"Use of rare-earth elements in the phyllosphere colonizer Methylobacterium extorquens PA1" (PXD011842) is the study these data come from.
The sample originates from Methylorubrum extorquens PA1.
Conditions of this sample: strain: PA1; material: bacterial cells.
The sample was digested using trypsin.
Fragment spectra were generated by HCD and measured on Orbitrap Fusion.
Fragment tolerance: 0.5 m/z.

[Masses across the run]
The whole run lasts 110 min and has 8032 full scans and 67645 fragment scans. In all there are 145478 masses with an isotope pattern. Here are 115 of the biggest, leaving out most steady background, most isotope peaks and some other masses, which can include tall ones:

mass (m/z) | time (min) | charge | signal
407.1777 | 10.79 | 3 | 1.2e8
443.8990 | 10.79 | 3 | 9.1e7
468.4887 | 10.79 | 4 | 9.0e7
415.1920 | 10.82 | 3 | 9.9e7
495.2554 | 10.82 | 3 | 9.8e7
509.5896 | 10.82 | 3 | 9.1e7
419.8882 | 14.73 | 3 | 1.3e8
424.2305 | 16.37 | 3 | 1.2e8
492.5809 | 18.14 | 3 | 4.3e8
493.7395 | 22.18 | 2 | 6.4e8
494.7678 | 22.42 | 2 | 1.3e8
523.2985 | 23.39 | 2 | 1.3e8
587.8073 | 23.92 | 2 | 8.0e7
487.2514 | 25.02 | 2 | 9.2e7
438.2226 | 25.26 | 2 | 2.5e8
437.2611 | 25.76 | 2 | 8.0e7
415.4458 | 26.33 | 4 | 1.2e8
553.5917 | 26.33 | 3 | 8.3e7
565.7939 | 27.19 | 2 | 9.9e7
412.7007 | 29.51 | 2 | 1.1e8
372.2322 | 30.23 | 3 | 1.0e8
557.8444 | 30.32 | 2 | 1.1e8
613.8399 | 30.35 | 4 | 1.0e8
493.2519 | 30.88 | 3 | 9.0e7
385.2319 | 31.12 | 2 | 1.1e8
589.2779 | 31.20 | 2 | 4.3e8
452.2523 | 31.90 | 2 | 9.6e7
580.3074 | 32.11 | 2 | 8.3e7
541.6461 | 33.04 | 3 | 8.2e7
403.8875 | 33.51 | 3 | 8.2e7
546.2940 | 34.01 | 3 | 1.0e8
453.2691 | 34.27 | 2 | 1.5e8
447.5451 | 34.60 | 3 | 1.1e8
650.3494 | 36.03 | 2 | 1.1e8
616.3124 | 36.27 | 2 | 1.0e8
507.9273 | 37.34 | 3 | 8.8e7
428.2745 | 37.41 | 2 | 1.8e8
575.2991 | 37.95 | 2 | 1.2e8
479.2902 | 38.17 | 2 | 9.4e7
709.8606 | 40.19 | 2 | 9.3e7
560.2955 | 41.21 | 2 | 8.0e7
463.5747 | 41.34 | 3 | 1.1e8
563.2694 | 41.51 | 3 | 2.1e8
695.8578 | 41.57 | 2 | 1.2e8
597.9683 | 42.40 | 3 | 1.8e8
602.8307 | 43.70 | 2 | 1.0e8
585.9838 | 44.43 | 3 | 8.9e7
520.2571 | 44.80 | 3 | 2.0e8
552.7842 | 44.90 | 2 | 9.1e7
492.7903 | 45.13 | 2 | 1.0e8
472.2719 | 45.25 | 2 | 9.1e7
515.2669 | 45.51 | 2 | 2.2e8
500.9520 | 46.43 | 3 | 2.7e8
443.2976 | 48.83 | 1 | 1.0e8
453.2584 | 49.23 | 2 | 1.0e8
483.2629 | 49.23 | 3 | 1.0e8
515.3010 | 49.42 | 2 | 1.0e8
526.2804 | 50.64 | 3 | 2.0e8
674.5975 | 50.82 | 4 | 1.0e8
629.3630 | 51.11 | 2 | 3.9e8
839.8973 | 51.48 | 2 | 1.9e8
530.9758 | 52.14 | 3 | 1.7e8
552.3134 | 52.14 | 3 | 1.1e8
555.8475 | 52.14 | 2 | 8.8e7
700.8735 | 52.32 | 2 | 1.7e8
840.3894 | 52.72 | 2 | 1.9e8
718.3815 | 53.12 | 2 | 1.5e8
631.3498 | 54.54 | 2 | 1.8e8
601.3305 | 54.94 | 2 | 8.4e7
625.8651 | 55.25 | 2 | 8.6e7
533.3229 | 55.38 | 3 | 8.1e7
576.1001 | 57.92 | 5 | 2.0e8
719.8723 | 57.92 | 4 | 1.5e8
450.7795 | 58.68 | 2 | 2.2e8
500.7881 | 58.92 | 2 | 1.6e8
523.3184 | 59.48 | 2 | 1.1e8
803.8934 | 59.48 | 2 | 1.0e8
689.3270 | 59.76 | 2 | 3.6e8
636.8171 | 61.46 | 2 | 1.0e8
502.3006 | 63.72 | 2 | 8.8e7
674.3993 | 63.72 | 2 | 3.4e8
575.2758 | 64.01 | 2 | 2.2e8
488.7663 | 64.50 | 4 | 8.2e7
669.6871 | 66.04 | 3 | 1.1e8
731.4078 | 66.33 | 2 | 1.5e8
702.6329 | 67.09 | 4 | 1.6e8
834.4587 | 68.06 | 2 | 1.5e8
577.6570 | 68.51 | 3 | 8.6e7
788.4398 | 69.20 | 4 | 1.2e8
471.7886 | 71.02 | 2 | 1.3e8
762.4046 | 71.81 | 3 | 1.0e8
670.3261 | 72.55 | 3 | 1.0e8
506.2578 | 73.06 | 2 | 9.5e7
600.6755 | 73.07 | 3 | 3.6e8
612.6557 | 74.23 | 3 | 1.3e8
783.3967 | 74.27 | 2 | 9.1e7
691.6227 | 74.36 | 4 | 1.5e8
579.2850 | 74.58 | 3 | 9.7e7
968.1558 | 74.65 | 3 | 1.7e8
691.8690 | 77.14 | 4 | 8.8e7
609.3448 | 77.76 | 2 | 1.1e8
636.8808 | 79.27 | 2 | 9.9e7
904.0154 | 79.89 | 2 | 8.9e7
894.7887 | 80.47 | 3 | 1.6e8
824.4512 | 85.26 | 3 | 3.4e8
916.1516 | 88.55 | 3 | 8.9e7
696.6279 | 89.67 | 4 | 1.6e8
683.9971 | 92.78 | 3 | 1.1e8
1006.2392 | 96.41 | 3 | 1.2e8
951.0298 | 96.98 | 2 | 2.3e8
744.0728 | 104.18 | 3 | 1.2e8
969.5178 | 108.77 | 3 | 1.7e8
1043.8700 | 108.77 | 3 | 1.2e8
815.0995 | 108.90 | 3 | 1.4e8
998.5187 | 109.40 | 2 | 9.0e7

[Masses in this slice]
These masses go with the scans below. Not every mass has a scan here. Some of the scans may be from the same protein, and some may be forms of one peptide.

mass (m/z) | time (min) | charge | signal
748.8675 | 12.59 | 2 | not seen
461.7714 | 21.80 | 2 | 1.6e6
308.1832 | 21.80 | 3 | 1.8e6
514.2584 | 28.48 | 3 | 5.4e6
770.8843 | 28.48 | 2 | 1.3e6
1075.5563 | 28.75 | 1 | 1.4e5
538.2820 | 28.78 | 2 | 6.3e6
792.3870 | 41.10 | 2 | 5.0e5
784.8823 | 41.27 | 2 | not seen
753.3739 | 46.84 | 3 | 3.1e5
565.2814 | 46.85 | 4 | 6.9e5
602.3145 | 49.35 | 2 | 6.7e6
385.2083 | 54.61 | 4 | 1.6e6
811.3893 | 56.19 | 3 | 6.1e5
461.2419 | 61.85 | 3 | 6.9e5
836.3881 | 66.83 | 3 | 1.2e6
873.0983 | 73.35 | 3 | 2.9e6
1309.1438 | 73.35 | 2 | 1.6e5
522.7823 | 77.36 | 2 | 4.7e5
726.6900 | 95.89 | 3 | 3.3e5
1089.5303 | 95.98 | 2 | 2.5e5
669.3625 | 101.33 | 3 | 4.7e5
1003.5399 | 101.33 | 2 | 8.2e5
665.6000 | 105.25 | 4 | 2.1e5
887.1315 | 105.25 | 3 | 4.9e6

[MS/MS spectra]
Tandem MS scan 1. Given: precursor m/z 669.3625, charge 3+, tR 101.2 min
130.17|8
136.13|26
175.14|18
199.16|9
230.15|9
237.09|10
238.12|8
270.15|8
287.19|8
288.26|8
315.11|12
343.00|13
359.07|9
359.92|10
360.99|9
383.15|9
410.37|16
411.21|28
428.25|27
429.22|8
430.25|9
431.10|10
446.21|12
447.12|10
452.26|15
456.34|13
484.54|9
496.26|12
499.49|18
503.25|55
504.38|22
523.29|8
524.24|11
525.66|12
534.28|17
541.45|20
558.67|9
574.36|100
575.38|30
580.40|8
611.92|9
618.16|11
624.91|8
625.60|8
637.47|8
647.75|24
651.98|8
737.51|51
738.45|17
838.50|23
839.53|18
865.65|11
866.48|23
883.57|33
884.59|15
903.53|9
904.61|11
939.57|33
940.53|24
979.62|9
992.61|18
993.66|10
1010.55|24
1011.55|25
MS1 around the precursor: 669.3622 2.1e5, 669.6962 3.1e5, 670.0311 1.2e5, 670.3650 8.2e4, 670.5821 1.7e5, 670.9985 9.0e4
Best hit: QWLILDNIATTYAGSALR
Estimated confidence: 99%
Source protein: Sulfite reductase [NADPH] hemoprotein beta-component (cysI, A9W4X6, Methylorubrum extorquens)
Interpreted peaks: y1 +R at 175.14 | y2 +L at 288.26 | y4 +SA at 446.21 | y5 +G at 503.25 | y6 +A at 574.36 | y7 +Y at 737.51 | y8 +T at 838.50 | y10 +AT at 1010.55 | b2 +QW at 315.11 | b3 +L at 428.25 | b4 +I at 541.45 | b7 +LDN at 883.57 | b9++ +IA at 534.28 | y2-H2O at 270.15 | b3-NH3 at 411.21 | b7-NH3 at 866.48 | a2 at 287.19 | y9 or y17++ at 939.57 | immonium Y at 136.13 | b3 13C at 429.22 | y5 13C at 504.38 | y6 13C at 575.38 | y7 13C at 738.45 | b7 13C at 884.59

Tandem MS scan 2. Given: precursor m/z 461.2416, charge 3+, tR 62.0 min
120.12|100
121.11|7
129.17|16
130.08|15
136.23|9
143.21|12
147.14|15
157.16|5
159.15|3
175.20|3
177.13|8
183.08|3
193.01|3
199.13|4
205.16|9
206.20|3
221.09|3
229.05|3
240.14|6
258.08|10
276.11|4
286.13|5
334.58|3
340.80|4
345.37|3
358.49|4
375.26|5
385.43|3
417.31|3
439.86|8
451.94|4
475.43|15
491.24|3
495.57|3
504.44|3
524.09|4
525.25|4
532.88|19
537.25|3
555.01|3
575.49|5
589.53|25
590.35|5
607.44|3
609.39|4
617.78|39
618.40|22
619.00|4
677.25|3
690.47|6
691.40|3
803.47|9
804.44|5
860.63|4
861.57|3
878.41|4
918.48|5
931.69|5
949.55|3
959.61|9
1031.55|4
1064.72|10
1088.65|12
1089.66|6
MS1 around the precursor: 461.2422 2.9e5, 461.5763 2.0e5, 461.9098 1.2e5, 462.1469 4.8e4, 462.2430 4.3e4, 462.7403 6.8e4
Best hit: FGLDAFRAEVEK
Estimated confidence: 99%
Source protein: Sulfite reductase [NADPH] hemoprotein beta-component (cysI, A9W4X6, Methylorubrum extorquens)
Interpreted peaks: y1 +K at 147.14 | y2 +E at 276.11 | y3 +V at 375.26 | y5 +AE at 575.49 | y8 +AFR at 949.55 | y8++ at 475.43 | y9 +D at 1064.72 | y9++ at 532.88 | y10++ +L at 589.53 | y11++ +G at 617.78 | b2 +FG at 205.16 | y1-H2O at 129.17 | y2-H2O at 258.08 | b10-H2O at 1088.65 | a2 at 177.13 | immonium F at 120.12 | b10-H2O 13C at 1089.66

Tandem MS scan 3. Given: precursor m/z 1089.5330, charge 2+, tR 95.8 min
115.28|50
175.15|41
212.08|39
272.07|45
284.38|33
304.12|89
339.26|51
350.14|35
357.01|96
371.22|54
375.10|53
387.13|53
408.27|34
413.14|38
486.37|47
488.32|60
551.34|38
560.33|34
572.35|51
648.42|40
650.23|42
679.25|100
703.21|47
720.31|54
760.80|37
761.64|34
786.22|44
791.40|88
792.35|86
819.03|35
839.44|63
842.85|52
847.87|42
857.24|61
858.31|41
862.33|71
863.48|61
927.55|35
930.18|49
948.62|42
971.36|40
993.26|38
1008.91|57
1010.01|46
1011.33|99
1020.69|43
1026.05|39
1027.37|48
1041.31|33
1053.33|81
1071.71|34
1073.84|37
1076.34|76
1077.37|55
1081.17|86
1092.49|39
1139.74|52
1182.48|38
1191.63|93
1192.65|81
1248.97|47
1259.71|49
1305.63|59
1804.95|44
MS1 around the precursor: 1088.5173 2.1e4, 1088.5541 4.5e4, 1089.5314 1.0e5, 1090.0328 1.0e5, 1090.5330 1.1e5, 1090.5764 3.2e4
Best hit: TMAAIDSALLDTIAAC[Carbamidomethyl]GDVNR
Estimated confidence: 99%
Source protein: Sulfite reductase [NADPH] hemoprotein beta-component (cysI, A9W4X6, Methylorubrum extorquens)
Interpreted peaks: y1 +R at 175.15 | y5 at 560.33 | y6 +C[Carbamidomethyl] at 720.31 | y7 +A at 791.40 | y8 +A at 862.33 | y10 +TI at 1076.34 | y11 +D at 1191.63 | b3 +TMA at 304.12 | b4 +A at 375.10 | b5 +I at 488.32 | y10 13C at 1077.37 | y11 13C at 1192.65

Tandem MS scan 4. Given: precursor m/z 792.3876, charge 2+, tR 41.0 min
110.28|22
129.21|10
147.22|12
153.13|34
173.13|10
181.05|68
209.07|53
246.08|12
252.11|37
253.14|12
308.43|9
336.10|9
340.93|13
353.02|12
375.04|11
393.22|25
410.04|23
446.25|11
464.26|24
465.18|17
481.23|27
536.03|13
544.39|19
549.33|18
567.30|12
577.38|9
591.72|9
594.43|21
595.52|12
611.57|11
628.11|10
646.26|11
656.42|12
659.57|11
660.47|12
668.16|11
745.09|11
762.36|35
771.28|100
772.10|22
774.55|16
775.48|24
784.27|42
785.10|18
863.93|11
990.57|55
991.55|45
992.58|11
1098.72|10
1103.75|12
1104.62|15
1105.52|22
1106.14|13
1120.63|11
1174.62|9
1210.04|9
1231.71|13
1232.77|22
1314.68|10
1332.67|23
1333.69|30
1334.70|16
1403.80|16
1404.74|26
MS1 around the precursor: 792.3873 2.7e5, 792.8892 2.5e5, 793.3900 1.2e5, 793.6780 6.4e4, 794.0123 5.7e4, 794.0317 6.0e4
Best hit: [Carbamyl]-HATGAISEDDGQLVK
Estimated confidence: 90%
Source protein: Sulfite reductase [NADPH] hemoprotein beta-component (cysI, A9W4X6, Methylorubrum extorquens)
Interpreted peaks: y1 +K at 147.22 | y2 +V at 246.08 | y5 +GQL at 544.39 | y7 +DD at 774.55 | y9 +SE at 990.57 | y11 +AI at 1174.62 | y12 +G at 1231.71 | y13 +T at 1332.67 | y14 +A at 1403.80 | b1 +[Carbamyl]-H at 181.05 | b2 +A at 252.11 | b3 +T at 353.02 | b4 +G at 410.04 | b5 +A at 481.23 | b6 +I at 594.43 | b11++ at 549.33 | y1-H2O at 129.21 | y13-H2O at 1314.68 | a1 at 153.13 | p-NH3++ at 784.27

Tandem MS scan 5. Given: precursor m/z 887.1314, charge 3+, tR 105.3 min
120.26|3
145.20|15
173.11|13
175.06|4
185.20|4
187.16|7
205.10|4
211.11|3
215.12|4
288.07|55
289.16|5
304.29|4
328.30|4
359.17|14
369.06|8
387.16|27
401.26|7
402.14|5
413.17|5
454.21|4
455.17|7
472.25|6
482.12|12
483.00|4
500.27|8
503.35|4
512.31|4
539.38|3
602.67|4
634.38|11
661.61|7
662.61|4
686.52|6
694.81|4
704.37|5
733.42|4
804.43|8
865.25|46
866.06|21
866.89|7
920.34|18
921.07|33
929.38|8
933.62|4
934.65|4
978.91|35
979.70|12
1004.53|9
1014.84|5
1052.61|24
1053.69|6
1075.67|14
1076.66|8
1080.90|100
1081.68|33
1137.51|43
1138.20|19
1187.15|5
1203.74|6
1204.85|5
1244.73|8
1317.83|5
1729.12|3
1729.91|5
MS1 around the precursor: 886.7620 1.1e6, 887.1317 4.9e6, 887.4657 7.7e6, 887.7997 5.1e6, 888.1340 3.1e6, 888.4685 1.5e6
Best hit: TADVLGFVQPEDALKAAEAVMTVQR
Estimated confidence: 99%
Source protein: Sulfite reductase [NADPH] hemoprotein beta-component (cysI, A9W4X6, Methylorubrum extorquens)
Interpreted peaks: y1 +R at 175.06 | y4 +TVQ at 503.35 | y5 +M at 634.38 | y6 +V at 733.42 | y7 +A at 804.43 | y8 +E at 933.62 | y9 +A at 1004.53 | y10 +A at 1075.67 | y11 +K at 1203.74 | y16++ at 865.25 | y18++ +VQ at 978.91 | y20++ +GF at 1080.90 | y21++ +L at 1137.51 | b2 +TA at 173.11 | b3 +D at 288.07 | b4 +V at 387.16 | b5 +L at 500.27 | b7 +GF at 704.37 | b5-H2O at 482.12 | b6-H2O at 539.38 | a2 at 145.20 | a4 at 359.17 | a5 at 472.25 | b5-H2O 13C at 483.00 | y10 13C at 1076.66 | y11 13C at 1204.85

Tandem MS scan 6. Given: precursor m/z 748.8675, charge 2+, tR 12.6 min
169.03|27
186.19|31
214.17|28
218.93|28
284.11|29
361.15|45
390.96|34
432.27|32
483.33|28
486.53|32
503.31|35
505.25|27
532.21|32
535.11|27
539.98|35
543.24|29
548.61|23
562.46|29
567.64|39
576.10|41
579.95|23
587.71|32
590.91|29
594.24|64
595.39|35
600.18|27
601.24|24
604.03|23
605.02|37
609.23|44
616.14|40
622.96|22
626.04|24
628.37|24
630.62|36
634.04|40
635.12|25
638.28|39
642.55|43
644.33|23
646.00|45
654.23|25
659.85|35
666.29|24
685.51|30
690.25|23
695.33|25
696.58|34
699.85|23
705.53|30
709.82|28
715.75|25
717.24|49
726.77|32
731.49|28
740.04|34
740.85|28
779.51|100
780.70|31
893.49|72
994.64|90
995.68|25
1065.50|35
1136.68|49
Best hit: NVM[Oxidation]AATNPAQAGAHK
Estimated confidence: 99%
Source protein: Sulfite reductase [NADPH] hemoprotein beta-component (cysI, A9W4X6, Methylorubrum extorquens)
Interpreted peaks: y2 +HK at 284.11 | y5 +AGA at 483.33 | y8 +PAQ at 779.51 | y9 +N at 893.49 | y10 +T at 994.64 | y11 +A at 1065.50 | y12 +A at 1136.68 | y13++ +M[Oxidation] at 642.55 | b2 +NV at 214.17 | b3 +M[Oxidation] at 361.15 | b4 +A at 432.27 | b5 +A at 503.31 | a2 at 186.19 | p-H2O++ at 740.04 | y8 13C at 780.70 | y10 13C at 995.68

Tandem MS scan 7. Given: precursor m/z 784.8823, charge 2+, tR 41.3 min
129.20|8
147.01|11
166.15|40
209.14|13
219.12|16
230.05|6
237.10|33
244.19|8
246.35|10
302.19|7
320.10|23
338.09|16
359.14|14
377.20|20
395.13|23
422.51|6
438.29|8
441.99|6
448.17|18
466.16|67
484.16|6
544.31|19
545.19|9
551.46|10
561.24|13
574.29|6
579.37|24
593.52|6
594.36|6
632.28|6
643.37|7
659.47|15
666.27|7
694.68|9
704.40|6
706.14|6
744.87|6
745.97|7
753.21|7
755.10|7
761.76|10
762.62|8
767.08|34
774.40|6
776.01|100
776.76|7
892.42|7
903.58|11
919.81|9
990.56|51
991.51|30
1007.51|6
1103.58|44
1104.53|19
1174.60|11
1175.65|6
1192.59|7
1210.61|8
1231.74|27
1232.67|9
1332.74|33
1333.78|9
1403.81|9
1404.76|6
Relative to scan 4, the neutral mass is about 15.01 Da lighter. The peaks in common include scan 4's y2, y5, y7, y9, y11, y12, y13 and y14. Moved by the same mass: scan 4's b1 to 166.15, b2 to 237.10, b3 to 338.09, b4 to 395.13, b5 to 466.16.
Best hit: [Formyl]-HATGAISEDDGQLVK
Estimated confidence: 90%
Source protein: Sulfite reductase [NADPH] hemoprotein beta-component (cysI, A9W4X6, Methylorubrum extorquens)
Interpreted peaks: y1 +K at 147.01 | y2 +V at 246.35 | y3 +L at 359.14 | y5 +GQ at 544.31 | y6 +D at 659.47 | y7 +D at 774.40 | y8 +E at 903.58 | y9 +S at 990.56 | y10 +I at 1103.58 | y11 +A at 1174.60 | y12 +G at 1231.74 | y13 +T at 1332.74 | y14 +A at 1403.81 | b1 +[Formyl]-H at 166.15 | b2 +A at 237.10 | b3 +T at 338.09 | b4 +G at 395.13 | b5 +A at 466.16 | b6 +I at 579.37 | b7 +S at 666.27 | b12 at 1210.61 | y1-H2O at 129.20 | b2-H2O at 219.12 | b3-H2O at 320.10 | b4-H2O at 377.20 | b5-H2O at 448.17 | b6-H2O at 561.24 | b9-H2O at 892.42 | b10-H2O at 1007.51 | b12-H2O at 1192.59 | a2 at 209.14 | a5 at 438.29 | a6 at 551.46 | p-H2O++ at 776.01 | y5 13C at 545.19 | y9 13C at 991.51 | y10 13C at 1104.53 | y11 13C at 1175.65 | y12 13C at 1232.67 | y13 13C at 1333.78

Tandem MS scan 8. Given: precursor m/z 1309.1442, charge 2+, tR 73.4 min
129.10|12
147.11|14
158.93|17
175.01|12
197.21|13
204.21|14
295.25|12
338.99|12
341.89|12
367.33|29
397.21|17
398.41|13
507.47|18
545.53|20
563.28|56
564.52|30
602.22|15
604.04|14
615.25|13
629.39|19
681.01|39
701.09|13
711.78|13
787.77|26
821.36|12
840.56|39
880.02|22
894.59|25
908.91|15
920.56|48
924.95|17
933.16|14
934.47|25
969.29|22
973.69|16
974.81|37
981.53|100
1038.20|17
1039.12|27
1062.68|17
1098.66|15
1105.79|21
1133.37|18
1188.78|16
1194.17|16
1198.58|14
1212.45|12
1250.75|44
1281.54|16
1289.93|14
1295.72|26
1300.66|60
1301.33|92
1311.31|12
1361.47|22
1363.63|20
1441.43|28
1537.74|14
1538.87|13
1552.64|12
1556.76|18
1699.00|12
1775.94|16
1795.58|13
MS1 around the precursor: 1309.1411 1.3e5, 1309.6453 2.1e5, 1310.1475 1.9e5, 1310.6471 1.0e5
Best hit: EIWLDGERVVGGEDAAEVEPVYGK
Estimated confidence: 90%
Source protein: Sulfite reductase [NADPH] hemoprotein beta-component (cysI, A9W4X6, Methylorubrum extorquens)
Interpreted peaks: y1 +K at 147.11 | y2 +G at 204.21 | y3 +Y at 367.33 | y5 +PV at 563.28 | y8 +EVE at 920.56 | y10 +AA at 1062.68 | y13 +GED at 1363.63 | b9 at 1098.66 | y1-H2O at 129.10 | b14-H2O at 1537.74 | b16-H2O++ at 840.56 | a5 at 629.39 | immonium W at 158.93 | b14-H2O 13C at 1538.87

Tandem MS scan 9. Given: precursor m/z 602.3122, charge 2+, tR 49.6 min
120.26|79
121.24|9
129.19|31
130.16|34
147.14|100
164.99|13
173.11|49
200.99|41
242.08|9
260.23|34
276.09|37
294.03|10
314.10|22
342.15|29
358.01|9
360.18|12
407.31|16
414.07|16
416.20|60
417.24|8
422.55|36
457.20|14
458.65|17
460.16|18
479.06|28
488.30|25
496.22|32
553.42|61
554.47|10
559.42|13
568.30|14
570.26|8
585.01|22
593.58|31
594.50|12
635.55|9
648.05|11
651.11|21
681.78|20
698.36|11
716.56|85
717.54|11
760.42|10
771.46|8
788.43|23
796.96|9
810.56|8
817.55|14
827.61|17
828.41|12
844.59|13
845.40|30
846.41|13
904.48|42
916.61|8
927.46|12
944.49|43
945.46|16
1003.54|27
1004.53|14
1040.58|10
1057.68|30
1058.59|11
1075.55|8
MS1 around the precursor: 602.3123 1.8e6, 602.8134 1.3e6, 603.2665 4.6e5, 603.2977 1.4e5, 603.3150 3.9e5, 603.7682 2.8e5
Best hit: [Gln->pyro-Glu]-QTFQYHGVIK
Estimated confidence: 99%
Source protein: Sulfite reductase [NADPH] hemoprotein beta-component (cysI, A9W4X6, Methylorubrum extorquens)
Interpreted peaks: y1 +K at 147.14 | y2 +I at 260.23 | y4 +GV at 416.20 | y5 +H at 553.42 | y6 +Y at 716.56 | y7 +Q at 844.59 | y8++ +F at 496.22 | b3 +[Gln->pyro-Glu]-QTF at 360.18 | b4 +Q at 488.30 | b6 +YH at 788.43 | b7 +G at 845.40 | b8 +V at 944.49 | b9 +I at 1057.68 | y1-H2O at 129.19 | y1-NH3 at 130.16 | y9-NH3 at 1075.55 | b3-H2O at 342.15 | b6-NH3 at 771.46 | b8-NH3 at 927.46 | b9-NH3 at 1040.58 | a6 at 760.42 | p-H2O++ at 593.58 | immonium F at 120.26 | y4 13C at 417.24 | y5 13C at 554.47 | y6 13C at 717.54 | b7 13C at 846.41 | b8 13C at 945.46 | b9 13C at 1058.59

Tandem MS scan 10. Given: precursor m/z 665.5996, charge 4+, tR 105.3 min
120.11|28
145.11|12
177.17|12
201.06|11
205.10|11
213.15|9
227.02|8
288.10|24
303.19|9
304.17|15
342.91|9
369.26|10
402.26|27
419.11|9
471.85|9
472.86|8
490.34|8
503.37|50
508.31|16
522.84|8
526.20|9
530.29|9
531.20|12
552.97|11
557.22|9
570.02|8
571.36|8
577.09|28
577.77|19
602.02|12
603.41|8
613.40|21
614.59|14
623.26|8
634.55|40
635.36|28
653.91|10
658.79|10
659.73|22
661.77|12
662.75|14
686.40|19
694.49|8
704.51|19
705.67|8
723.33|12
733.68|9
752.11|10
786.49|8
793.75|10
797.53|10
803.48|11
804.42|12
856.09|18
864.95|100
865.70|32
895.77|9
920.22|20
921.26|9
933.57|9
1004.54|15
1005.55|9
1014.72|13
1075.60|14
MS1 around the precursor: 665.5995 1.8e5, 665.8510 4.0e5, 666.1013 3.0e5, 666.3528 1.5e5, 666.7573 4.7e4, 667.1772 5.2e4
The same neutral mass as scan 5, at another charge and at about the same time. Shared peaks include scan 5's b7, y4, y5, y7, y8, y9, y10 and y16++.
Best hit: TADVLGFVQPEDALKAAEAVMTVQR
Estimated confidence: 99%
Source protein: Sulfite reductase [NADPH] hemoprotein beta-component (cysI, A9W4X6, Methylorubrum extorquens)
Interpreted peaks: y2 +QR at 303.19 | y3 +V at 402.26 | y4 +T at 503.37 | y5 +M at 634.55 | y7 +AV at 804.42 | y8 +E at 933.57 | y9 +A at 1004.54 | y10 +A at 1075.60 | y13++ +ALK at 694.49 | y14++ +D at 752.11 | y16++ +PE at 864.95 | b3 +TAD at 288.10 | b7 at 704.51 | b8 +V at 803.48 | y7-H2O at 786.49 | b4-H2O at 369.26 | b7-H2O at 686.40 | a2 at 145.11 | immonium F at 120.11 | b7 13C at 705.67 | y9 13C at 1005.55

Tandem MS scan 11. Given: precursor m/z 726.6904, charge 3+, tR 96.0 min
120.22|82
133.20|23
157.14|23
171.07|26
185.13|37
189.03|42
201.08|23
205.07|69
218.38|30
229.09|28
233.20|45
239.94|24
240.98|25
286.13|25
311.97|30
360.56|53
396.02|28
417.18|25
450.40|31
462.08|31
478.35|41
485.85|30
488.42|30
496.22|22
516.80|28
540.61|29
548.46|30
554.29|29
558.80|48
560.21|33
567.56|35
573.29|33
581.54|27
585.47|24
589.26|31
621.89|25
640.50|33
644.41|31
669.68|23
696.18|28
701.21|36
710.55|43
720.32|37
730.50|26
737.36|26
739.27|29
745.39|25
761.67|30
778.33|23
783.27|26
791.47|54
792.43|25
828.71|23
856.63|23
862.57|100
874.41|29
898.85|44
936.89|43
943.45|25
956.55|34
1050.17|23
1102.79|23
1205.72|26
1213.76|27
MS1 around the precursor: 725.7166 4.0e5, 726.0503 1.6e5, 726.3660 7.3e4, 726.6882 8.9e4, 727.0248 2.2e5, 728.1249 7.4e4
Same neutral mass as scan 3, in a different charge state and at about the same time. Shared peaks include scan 3's b5, y5, y6, y7 and y8.
Best hit: TMAAIDSALLDTIAAC[Carbamidomethyl]GDVNR
Estimated confidence: 90%
Source protein: Sulfite reductase [NADPH] hemoprotein beta-component (cysI, A9W4X6, Methylorubrum extorquens)
Interpreted peaks: y5 at 560.21 | y6 +C[Carbamidomethyl] at 720.32 | y7 +A at 791.47 | y8 +A at 862.57 | b2 +TM at 233.20 | b5 +AAI at 488.42 | b8 +DSA at 761.67 | b9 +L at 874.41 | b11 +LD at 1102.79 | y1-H2O at 157.14 | b3-H2O at 286.13 | b6-H2O at 585.47 | b9-H2O at 856.63 | a2 at 205.07 | y7 13C at 792.43

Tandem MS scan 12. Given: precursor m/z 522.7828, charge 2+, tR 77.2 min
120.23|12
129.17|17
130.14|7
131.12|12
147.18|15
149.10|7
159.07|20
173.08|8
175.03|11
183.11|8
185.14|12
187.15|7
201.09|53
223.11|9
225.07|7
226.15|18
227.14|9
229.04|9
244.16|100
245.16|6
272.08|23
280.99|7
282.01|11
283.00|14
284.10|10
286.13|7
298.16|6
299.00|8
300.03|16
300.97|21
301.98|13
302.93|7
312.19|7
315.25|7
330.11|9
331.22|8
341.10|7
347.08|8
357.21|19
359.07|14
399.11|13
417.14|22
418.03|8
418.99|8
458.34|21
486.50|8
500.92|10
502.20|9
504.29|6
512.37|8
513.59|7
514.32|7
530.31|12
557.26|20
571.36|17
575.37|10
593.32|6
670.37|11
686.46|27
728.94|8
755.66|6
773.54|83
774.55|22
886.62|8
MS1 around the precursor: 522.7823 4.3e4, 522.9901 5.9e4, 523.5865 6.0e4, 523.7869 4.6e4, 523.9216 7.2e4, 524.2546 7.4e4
Best hit: [Carbamyl]-DISDTLLPK
Estimated confidence: 90%
Source protein: Sulfite reductase [NADPH] hemoprotein beta-component (cysI, A9W4X6, Methylorubrum extorquens)
Interpreted peaks: y1 +K at 147.18 | y3 +LP at 357.21 | y5 +TL at 571.36 | y5++ at 286.13 | y6 +D at 686.46 | y7 +S at 773.54 | y8 +I at 886.62 | b1 +[Carbamyl]-D at 159.07 | b2 +I at 272.08 | b3 +S at 359.07 | b5 +DT at 575.37 | y1-H2O at 129.17 | y2-H2O at 226.15 | b3-H2O at 341.10 | b5-H2O at 557.26 | b6-H2O at 670.37 | a1 at 131.12 | y2 or a2 at 244.16 | y7 13C at 774.55

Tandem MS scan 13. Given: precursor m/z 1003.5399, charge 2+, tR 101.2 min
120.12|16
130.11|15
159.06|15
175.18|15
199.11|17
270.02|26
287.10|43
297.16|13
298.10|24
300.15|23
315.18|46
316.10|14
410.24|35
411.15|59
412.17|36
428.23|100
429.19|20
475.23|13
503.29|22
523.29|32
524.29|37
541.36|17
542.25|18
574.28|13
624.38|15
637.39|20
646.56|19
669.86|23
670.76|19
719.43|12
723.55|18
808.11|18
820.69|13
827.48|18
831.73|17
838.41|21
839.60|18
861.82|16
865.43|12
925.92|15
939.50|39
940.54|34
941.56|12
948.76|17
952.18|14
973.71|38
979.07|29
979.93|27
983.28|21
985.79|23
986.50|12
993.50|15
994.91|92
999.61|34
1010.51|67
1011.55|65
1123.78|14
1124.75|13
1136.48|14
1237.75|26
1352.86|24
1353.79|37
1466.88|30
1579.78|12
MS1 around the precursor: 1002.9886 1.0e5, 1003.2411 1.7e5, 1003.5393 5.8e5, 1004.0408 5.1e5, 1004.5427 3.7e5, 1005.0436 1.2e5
The same neutral mass as scan 1, at another charge and at about the same time. The peaks in common include that scan's b2, b3, b4, y1, y5, y6, y8 and y10.
Best hit: QWLILDNIATTYAGSALR
Estimated confidence: 99%
Source protein: Sulfite reductase [NADPH] hemoprotein beta-component (cysI, A9W4X6, Methylorubrum extorquens)
Interpreted peaks: y1 +R at 175.18 | y5 at 503.29 | y6 +A at 574.28 | y8 +TY at 838.41 | y9 +T at 939.50 | y10 +A at 1010.51 | y12 +NI at 1237.75 | b2 +QW at 315.18 | b3 +L at 428.23 | b4 +I at 541.36 | y7-H2O at 719.43 | y10-NH3 at 993.50 | b2-H2O at 297.16 | b2-NH3 at 298.10 | b3-H2O at 410.24 | b3-NH3 at 411.15 | b4-H2O at 523.29 | b4-NH3 at 524.29 | b5-NH3 at 637.39 | b7-H2O at 865.43 | a2 at 287.10 | p-H2O++ at 994.91 | immonium W at 159.06 | b3 13C at 429.19

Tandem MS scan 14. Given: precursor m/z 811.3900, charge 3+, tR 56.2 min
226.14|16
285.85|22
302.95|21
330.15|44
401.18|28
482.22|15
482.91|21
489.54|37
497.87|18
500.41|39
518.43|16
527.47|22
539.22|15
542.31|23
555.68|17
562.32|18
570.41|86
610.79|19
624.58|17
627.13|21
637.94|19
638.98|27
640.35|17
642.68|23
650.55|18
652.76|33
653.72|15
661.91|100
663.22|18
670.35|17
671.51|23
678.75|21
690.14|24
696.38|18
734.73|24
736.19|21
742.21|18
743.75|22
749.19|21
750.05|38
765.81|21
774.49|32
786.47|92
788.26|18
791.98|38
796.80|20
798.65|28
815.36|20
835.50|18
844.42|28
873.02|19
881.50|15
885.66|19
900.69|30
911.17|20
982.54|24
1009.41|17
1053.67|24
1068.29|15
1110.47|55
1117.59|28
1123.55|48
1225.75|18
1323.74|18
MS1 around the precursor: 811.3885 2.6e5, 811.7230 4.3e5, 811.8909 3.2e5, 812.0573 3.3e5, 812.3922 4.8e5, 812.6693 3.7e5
Best hit: [Carbamyl]-MDDHKPIETPDGPAVDTPGIGAR
Estimated confidence: 70%
Next best: MDDHK[Carbamyl]PIETPDGPAVDTPGIGAR (confidence 5%); another sequence or form (confidence 25%)
The site of the modification is ambiguous.
Source protein: Sulfite reductase [NADPH] hemoprotein beta-component (cysI, A9W4X6, Methylorubrum extorquens), if the peptide is right
Interpreted peaks (best match): y6 at 570.41 | y6++ at 285.85 | y7 +T at 671.51 | y8 +D at 786.47 | y9 +V at 885.66 | y11 +PA at 1053.67 | y11++ at 527.47 | y13 +DG at 1225.75 | b4 at 542.31 | b5 +K at 670.35 | b14++ at 774.49 | b16++ +VD at 881.50 | y12++ or b9++ at 555.68 | b11-H2O++ or y14-H2O++ at 652.76 | y14++ or b11++ at 661.91 | b8 or b19++ at 1009.41 | b9 or y12 at 1110.47

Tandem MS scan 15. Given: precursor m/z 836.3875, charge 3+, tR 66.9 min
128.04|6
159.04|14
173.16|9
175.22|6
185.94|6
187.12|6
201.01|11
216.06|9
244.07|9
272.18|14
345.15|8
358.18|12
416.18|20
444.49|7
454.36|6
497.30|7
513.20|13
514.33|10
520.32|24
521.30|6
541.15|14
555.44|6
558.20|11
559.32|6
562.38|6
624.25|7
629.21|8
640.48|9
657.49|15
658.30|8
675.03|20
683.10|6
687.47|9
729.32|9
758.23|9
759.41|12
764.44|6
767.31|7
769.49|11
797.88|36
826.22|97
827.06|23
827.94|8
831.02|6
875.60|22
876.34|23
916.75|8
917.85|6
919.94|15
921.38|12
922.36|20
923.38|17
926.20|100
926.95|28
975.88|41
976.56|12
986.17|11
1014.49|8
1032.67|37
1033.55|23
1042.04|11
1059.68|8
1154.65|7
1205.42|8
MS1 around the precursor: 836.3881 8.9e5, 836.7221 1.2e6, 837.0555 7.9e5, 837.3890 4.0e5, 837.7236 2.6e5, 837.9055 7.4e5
Best hit: VTGWNVTVGGGMGMTHGETDTFPR
Estimated confidence: 99%
Source protein: Sulfite reductase [NADPH] hemoprotein beta-component (cysI, A9W4X6, Methylorubrum extorquens)
Interpreted peaks: y1 +R at 175.22 | y2 +P at 272.18 | y4 +TF at 520.32 | y8 at 922.36 | y9 +H at 1059.68 | y12++ +GMT at 675.03 | y14+++ +GM at 513.20 | y16++ +GG at 826.22 | y17++ +V at 875.60 | y18++ +T at 926.20 | y19++ +V at 975.88 | y20++ +N at 1032.67 | b2 +VT at 201.01 | b5 +GWN at 558.20 | b6 +V at 657.49 | b7 +T at 758.23 | a2 at 173.16 | a4 at 416.18 | immonium W at 159.04 | y4 13C at 521.30 | b6 13C at 658.30

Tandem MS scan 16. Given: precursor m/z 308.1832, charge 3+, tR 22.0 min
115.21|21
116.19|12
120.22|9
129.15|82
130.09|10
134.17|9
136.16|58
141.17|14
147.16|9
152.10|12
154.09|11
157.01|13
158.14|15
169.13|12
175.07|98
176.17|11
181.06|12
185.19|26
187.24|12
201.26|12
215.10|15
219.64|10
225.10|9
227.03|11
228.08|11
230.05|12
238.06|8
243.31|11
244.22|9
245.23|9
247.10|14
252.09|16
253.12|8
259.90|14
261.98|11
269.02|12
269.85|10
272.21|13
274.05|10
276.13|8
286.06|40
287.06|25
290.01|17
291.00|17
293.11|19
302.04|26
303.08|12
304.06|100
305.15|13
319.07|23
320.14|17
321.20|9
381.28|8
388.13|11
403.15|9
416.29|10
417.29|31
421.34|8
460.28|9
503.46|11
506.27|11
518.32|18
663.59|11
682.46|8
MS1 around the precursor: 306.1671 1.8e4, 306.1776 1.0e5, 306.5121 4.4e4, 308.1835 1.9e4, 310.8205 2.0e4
Best hit: LKYTIER
Estimated confidence: 90%
Source protein: Sulfite reductase [NADPH] hemoprotein beta-component (cysI, A9W4X6, Methylorubrum extorquens)
Interpreted peaks: y1 +R at 175.07 | y2 +E at 304.06 | y3 +I at 417.29 | y4 +T at 518.32 | y4++ at 259.90 | b4 at 506.27 | immonium Y at 136.16

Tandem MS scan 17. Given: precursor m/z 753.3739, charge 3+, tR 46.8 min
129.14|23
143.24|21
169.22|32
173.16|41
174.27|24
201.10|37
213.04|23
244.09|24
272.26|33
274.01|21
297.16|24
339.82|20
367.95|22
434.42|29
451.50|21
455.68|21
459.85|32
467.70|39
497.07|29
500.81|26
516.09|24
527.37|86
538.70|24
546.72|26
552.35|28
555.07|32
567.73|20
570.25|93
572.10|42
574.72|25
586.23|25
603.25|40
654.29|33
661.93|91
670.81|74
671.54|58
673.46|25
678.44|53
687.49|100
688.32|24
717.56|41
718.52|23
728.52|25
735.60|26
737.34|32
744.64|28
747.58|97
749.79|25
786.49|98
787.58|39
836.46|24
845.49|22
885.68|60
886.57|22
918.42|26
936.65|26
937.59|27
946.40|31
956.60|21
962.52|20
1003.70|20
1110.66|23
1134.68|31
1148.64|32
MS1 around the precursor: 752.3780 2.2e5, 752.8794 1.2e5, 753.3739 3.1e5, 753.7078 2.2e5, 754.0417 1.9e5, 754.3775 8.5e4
Best hit: DDHKPIETPDGPAVDTPGIGAR
Estimated confidence: 90%
Source protein: Sulfite reductase [NADPH] hemoprotein beta-component (cysI, A9W4X6, Methylorubrum extorquens)
Interpreted peaks: y6 at 570.25 | y7 +T at 671.54 | y8 +D at 786.49 | y9 +V at 885.68 | y10 +A at 956.60 | y11++ +P at 527.37 | y12 +G at 1110.66 | y14++ +PD at 661.93 | y19++ at 946.40 | b5++ at 297.16 | b8 +IET at 936.65 | b10 +PD at 1148.64 | b11++ +G at 603.25 | b13++ +PA at 687.49 | b14++ +V at 737.34 | y6-H2O at 552.35 | p-H2O+++ at 747.58 | y8 13C at 787.58 | y9 13C at 886.57

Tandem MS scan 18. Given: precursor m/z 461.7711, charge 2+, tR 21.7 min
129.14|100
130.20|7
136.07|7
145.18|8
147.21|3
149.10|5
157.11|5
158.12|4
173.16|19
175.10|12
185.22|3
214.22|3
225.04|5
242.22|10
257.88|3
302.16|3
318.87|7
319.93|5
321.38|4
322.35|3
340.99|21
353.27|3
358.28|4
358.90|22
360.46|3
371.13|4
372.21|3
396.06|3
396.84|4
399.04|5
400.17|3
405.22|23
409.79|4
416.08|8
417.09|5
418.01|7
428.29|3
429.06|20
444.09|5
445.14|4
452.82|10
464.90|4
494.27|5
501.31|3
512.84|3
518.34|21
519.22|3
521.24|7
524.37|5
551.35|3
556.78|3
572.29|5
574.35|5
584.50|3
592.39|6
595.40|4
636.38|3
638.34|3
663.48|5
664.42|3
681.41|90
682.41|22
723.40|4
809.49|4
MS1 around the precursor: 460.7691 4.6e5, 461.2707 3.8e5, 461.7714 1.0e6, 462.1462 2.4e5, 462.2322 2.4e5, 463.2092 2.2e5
Best hit: LKYTIER
Estimated confidence: 99%
Source protein: Sulfite reductase [NADPH] hemoprotein beta-component (cysI, A9W4X6, Methylorubrum extorquens)
Interpreted peaks: y1 +R at 175.10 | y4 +TIE at 518.34 | y5 +Y at 681.41 | y6 +K at 809.49 | b2 +LK at 242.22 | b3 +Y at 405.22 | y1-H2O at 157.11 | y4-NH3 at 501.31 | a2 at 214.22 | p-H2O++ at 452.82 | immonium Y at 136.07 | y4 13C at 519.22 | y5 13C at 682.41

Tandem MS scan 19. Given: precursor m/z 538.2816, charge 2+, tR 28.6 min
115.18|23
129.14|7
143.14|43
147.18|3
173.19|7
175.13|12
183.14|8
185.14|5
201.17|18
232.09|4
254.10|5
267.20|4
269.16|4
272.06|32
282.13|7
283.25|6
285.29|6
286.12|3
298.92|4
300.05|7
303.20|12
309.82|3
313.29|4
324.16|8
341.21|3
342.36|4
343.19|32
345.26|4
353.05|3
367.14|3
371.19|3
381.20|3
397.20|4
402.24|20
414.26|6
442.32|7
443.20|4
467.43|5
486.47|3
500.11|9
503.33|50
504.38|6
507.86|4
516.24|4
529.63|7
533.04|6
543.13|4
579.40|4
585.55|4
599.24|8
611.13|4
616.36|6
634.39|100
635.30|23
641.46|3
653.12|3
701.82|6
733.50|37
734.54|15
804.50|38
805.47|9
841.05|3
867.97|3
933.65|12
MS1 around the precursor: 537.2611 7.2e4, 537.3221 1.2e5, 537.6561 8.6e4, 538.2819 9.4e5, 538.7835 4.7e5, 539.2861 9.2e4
Compared with scan 10, this peptide measures about 1583.82 Da lighter. Shared peaks include scan 10's y2, y3, y4, y5, y7 and y8.
Best hit: AAEAVMTVQR
Estimated confidence: 99%
Source protein: Sulfite reductase [NADPH] hemoprotein beta-component (cysI, A9W4X6, Methylorubrum extorquens)
Interpreted peaks: y1 +R at 175.13 | y2 +Q at 303.20 | y3 +V at 402.24 | y4 +T at 503.33 | y5 +M at 634.39 | y6 +V at 733.50 | y7 +A at 804.50 | y8 +E at 933.65 | b2 +AA at 143.14 | b3 +E at 272.06 | b4 +A at 343.19 | b5 +V at 442.32 | y2-H2O at 285.29 | y5-H2O at 616.36 | b3-H2O at 254.10 | a2 at 115.18 | a5 at 414.26 | y4 13C at 504.38 | y5 13C at 635.30 | y6 13C at 734.54 | y7 13C at 805.47

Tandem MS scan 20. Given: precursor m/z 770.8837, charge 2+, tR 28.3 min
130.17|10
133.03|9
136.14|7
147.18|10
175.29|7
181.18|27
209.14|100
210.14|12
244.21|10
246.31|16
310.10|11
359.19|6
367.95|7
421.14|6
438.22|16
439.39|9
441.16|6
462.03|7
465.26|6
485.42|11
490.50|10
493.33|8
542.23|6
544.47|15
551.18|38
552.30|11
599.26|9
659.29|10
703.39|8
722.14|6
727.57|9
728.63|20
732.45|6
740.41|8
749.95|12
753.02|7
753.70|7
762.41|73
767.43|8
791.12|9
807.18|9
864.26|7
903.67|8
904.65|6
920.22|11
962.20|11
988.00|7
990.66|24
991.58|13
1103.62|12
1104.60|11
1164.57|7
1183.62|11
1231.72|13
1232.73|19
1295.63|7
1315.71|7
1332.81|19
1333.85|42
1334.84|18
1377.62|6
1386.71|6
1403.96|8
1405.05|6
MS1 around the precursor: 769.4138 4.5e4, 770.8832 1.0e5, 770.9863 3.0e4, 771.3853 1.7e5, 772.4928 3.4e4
Compared with scan 7, this peptide measures about 28.00 Da lighter. The peaks in common include scan 7's y5, y6, y8, y9, y10, y12, y13 and y14. Moved by the same mass: that scan's b2 to 209.14, b3 to 310.10, b5 to 438.22, b6 to 551.18.
Best hit: HATGAISEDDGQLVK
Estimated confidence: 99%
Source protein: Sulfite reductase [NADPH] hemoprotein beta-component (cysI, A9W4X6, Methylorubrum extorquens)
Interpreted peaks: y1 +K at 147.18 | y2 +V at 246.31 | y3 +L at 359.19 | y5 +GQ at 544.47 | y6 +D at 659.29 | y8 +ED at 903.67 | y9 +S at 990.66 | y10 +I at 1103.62 | y12 +GA at 1231.72 | y13 +T at 1332.81 | y14 +A at 1403.96 | b2 +HA at 209.14 | b3 +T at 310.10 | b5 +GA at 438.22 | b6 +I at 551.18 | b8 +SE at 767.43 | b13 at 1295.63 | y1-NH3 at 130.17 | y13-NH3 at 1315.71 | y14-NH3 at 1386.71 | b9-H2O at 864.26 | b12-H2O at 1164.57 | b14-NH3 at 1377.62 | a2 at 181.18 | b6 13C at 552.30 | y8 13C at 904.65 | y9 13C at 991.58 | y14 13C at 1405.05

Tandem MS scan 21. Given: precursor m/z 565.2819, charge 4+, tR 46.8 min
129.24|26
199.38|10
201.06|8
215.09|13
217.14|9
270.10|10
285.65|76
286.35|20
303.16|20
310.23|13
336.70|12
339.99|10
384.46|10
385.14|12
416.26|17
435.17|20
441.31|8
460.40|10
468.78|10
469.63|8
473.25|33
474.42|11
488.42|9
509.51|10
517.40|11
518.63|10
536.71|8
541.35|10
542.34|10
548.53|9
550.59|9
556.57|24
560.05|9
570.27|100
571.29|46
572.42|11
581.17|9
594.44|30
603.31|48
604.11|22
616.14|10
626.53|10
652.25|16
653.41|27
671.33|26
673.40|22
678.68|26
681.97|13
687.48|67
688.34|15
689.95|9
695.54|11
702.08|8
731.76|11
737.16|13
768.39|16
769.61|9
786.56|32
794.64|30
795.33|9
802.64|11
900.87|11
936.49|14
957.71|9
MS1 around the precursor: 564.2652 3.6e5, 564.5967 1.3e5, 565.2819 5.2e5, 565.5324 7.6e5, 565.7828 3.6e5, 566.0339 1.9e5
The same neutral mass as scan 17, in a different charge state and at about the same time. Recurring here: scan 17's b8, b11++, b13++, y6, y7 and y8.
Best hit: DDHKPIETPDGPAVDTPGIGAR
Estimated confidence: 99%
Source protein: Sulfite reductase [NADPH] hemoprotein beta-component (cysI, A9W4X6, Methylorubrum extorquens)
Interpreted peaks: y3 +GAR at 303.16 | y4 +I at 416.26 | y5 +G at 473.25 | y6 +P at 570.27 | y6++ at 285.65 | y7 +T at 671.33 | y8 +D at 786.56 | b8 at 936.49 | b8++ at 468.78 | b9++ +P at 517.40 | b11++ +DG at 603.31 | b13++ +PA at 687.48 | b15++ +VD at 794.64 | b11-H2O++ at 594.44 | y5 13C at 474.42 | y6 13C at 571.29

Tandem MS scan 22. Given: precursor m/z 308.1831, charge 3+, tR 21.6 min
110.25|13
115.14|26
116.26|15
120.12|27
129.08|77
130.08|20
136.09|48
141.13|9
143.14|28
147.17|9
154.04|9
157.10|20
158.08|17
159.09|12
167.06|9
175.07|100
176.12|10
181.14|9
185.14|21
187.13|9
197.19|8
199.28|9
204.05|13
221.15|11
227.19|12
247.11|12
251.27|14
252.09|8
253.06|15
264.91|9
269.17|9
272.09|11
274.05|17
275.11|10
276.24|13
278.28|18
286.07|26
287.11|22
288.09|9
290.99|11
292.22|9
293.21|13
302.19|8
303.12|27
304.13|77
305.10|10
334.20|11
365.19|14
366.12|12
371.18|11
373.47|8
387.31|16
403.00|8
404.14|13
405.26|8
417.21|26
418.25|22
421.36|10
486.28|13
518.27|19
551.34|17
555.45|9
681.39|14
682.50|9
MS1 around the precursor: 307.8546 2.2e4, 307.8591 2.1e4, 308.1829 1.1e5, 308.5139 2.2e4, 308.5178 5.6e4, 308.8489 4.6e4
The same neutral mass as scan 18, at another charge and at about the same time. Shared peaks include that scan's y1, y4 and y5.
Best hit: LKYTIER
Estimated confidence: 98%
Source protein: Sulfite reductase [NADPH] hemoprotein beta-component (cysI, A9W4X6, Methylorubrum extorquens)
Interpreted peaks: y1 +R at 175.07 | y2 +E at 304.13 | y3 +I at 417.21 | y4 +T at 518.27 | y5 +Y at 681.39 | immonium Y at 136.09

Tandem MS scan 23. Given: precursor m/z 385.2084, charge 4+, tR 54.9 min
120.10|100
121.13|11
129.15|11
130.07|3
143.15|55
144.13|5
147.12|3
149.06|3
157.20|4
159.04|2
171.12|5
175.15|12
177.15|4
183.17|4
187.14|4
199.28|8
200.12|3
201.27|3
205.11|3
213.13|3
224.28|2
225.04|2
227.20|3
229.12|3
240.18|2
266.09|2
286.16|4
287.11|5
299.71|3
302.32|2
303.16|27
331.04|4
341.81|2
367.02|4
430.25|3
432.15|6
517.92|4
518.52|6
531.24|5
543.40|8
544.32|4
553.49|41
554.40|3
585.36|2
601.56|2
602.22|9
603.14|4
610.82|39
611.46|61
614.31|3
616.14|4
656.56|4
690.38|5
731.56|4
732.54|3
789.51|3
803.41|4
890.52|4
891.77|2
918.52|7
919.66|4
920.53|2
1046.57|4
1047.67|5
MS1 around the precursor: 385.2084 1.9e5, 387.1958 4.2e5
Compared with scan 2, this peptide measures about 156.10 Da heavier. Recurring here: scan 2's b2. Moved by the same mass, divided by the ion's charge: that scan's y1 to 303.16 (y2 here), y2 to 432.15 (y3 here), y3 to 531.24 (y4 here), y8++ to 553.49 (y9++ here), y9++ to 610.82 (y10++ here).
Best hit: FGLDAFRAEVEKR
Estimated confidence: 99%
Source protein: Sulfite reductase [NADPH] hemoprotein beta-component (cysI, A9W4X6, Methylorubrum extorquens)
Interpreted peaks: y1 +R at 175.15 | y2 +K at 303.16 | y3 +E at 432.15 | y4 +V at 531.24 | y8++ at 517.92 | y9++ +A at 553.49 | y10++ +D at 610.82 | b2 +FG at 205.11 | y2-NH3 at 286.16 | y10-NH3++ or y10-H2O++ at 602.22 | immonium F at 120.10

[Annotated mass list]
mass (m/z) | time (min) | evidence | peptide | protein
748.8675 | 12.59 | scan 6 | NVM[Oxidation]AATNPAQAGAHK | cysI
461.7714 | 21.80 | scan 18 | LKYTIER | cysI
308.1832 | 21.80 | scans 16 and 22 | LKYTIER | cysI
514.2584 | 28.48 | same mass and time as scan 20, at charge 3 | HATGAISEDDGQLVK | cysI
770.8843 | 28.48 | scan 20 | HATGAISEDDGQLVK | cysI
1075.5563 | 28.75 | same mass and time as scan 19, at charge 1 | AAEAVMTVQR | cysI
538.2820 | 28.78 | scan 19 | AAEAVMTVQR | cysI
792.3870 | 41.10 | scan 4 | [Carbamyl]-HATGAISEDDGQLVK | cysI
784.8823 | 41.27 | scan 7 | [Formyl]-HATGAISEDDGQLVK | cysI
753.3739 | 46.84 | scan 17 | DDHKPIETPDGPAVDTPGIGAR | cysI
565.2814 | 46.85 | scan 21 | DDHKPIETPDGPAVDTPGIGAR | cysI
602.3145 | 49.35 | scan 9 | [Gln->pyro-Glu]-QTFQYHGVIK | cysI
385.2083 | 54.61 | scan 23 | FGLDAFRAEVEKR | cysI
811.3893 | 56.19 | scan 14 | [Carbamyl]-MDDHKPIETPDGPAVDTPGIGAR (uncertain) | cysI, if the peptide is right
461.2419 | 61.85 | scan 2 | FGLDAFRAEVEK | cysI
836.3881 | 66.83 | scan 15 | VTGWNVTVGGGMGMTHGETDTFPR | cysI
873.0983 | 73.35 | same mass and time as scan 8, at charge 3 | EIWLDGERVVGGEDAAEVEPVYGK | cysI
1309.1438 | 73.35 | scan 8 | EIWLDGERVVGGEDAAEVEPVYGK | cysI
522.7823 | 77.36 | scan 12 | [Carbamyl]-DISDTLLPK | cysI
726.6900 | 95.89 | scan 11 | TMAAIDSALLDTIAAC[Carbamidomethyl]GDVNR | cysI
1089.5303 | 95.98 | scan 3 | TMAAIDSALLDTIAAC[Carbamidomethyl]GDVNR | cysI
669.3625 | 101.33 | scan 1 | QWLILDNIATTYAGSALR | cysI
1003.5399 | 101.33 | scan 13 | QWLILDNIATTYAGSALR | cysI
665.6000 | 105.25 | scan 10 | TADVLGFVQPEDALKAAEAVMTVQR | cysI
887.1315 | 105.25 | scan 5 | TADVLGFVQPEDALKAAEAVMTVQR | cysI

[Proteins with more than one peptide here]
- Scans 1, 2, 3, 4, 5, 6, 7, 8, 9, 10, 11, 12, 13, 15, 16, 17, 18, 19, 20, 21, 22 and 23: 14 peptides of Sulfite reductase [NADPH] hemoprotein beta-component (cysI, A9W4X6, Methylorubrum extorquens). These scans cover residues 2-23, 69-83, 125-142, 147-156, 162-197, 205-213, 219-242, 280-328 and 341-360 of its 612 residues. Scan 14 may belong here too.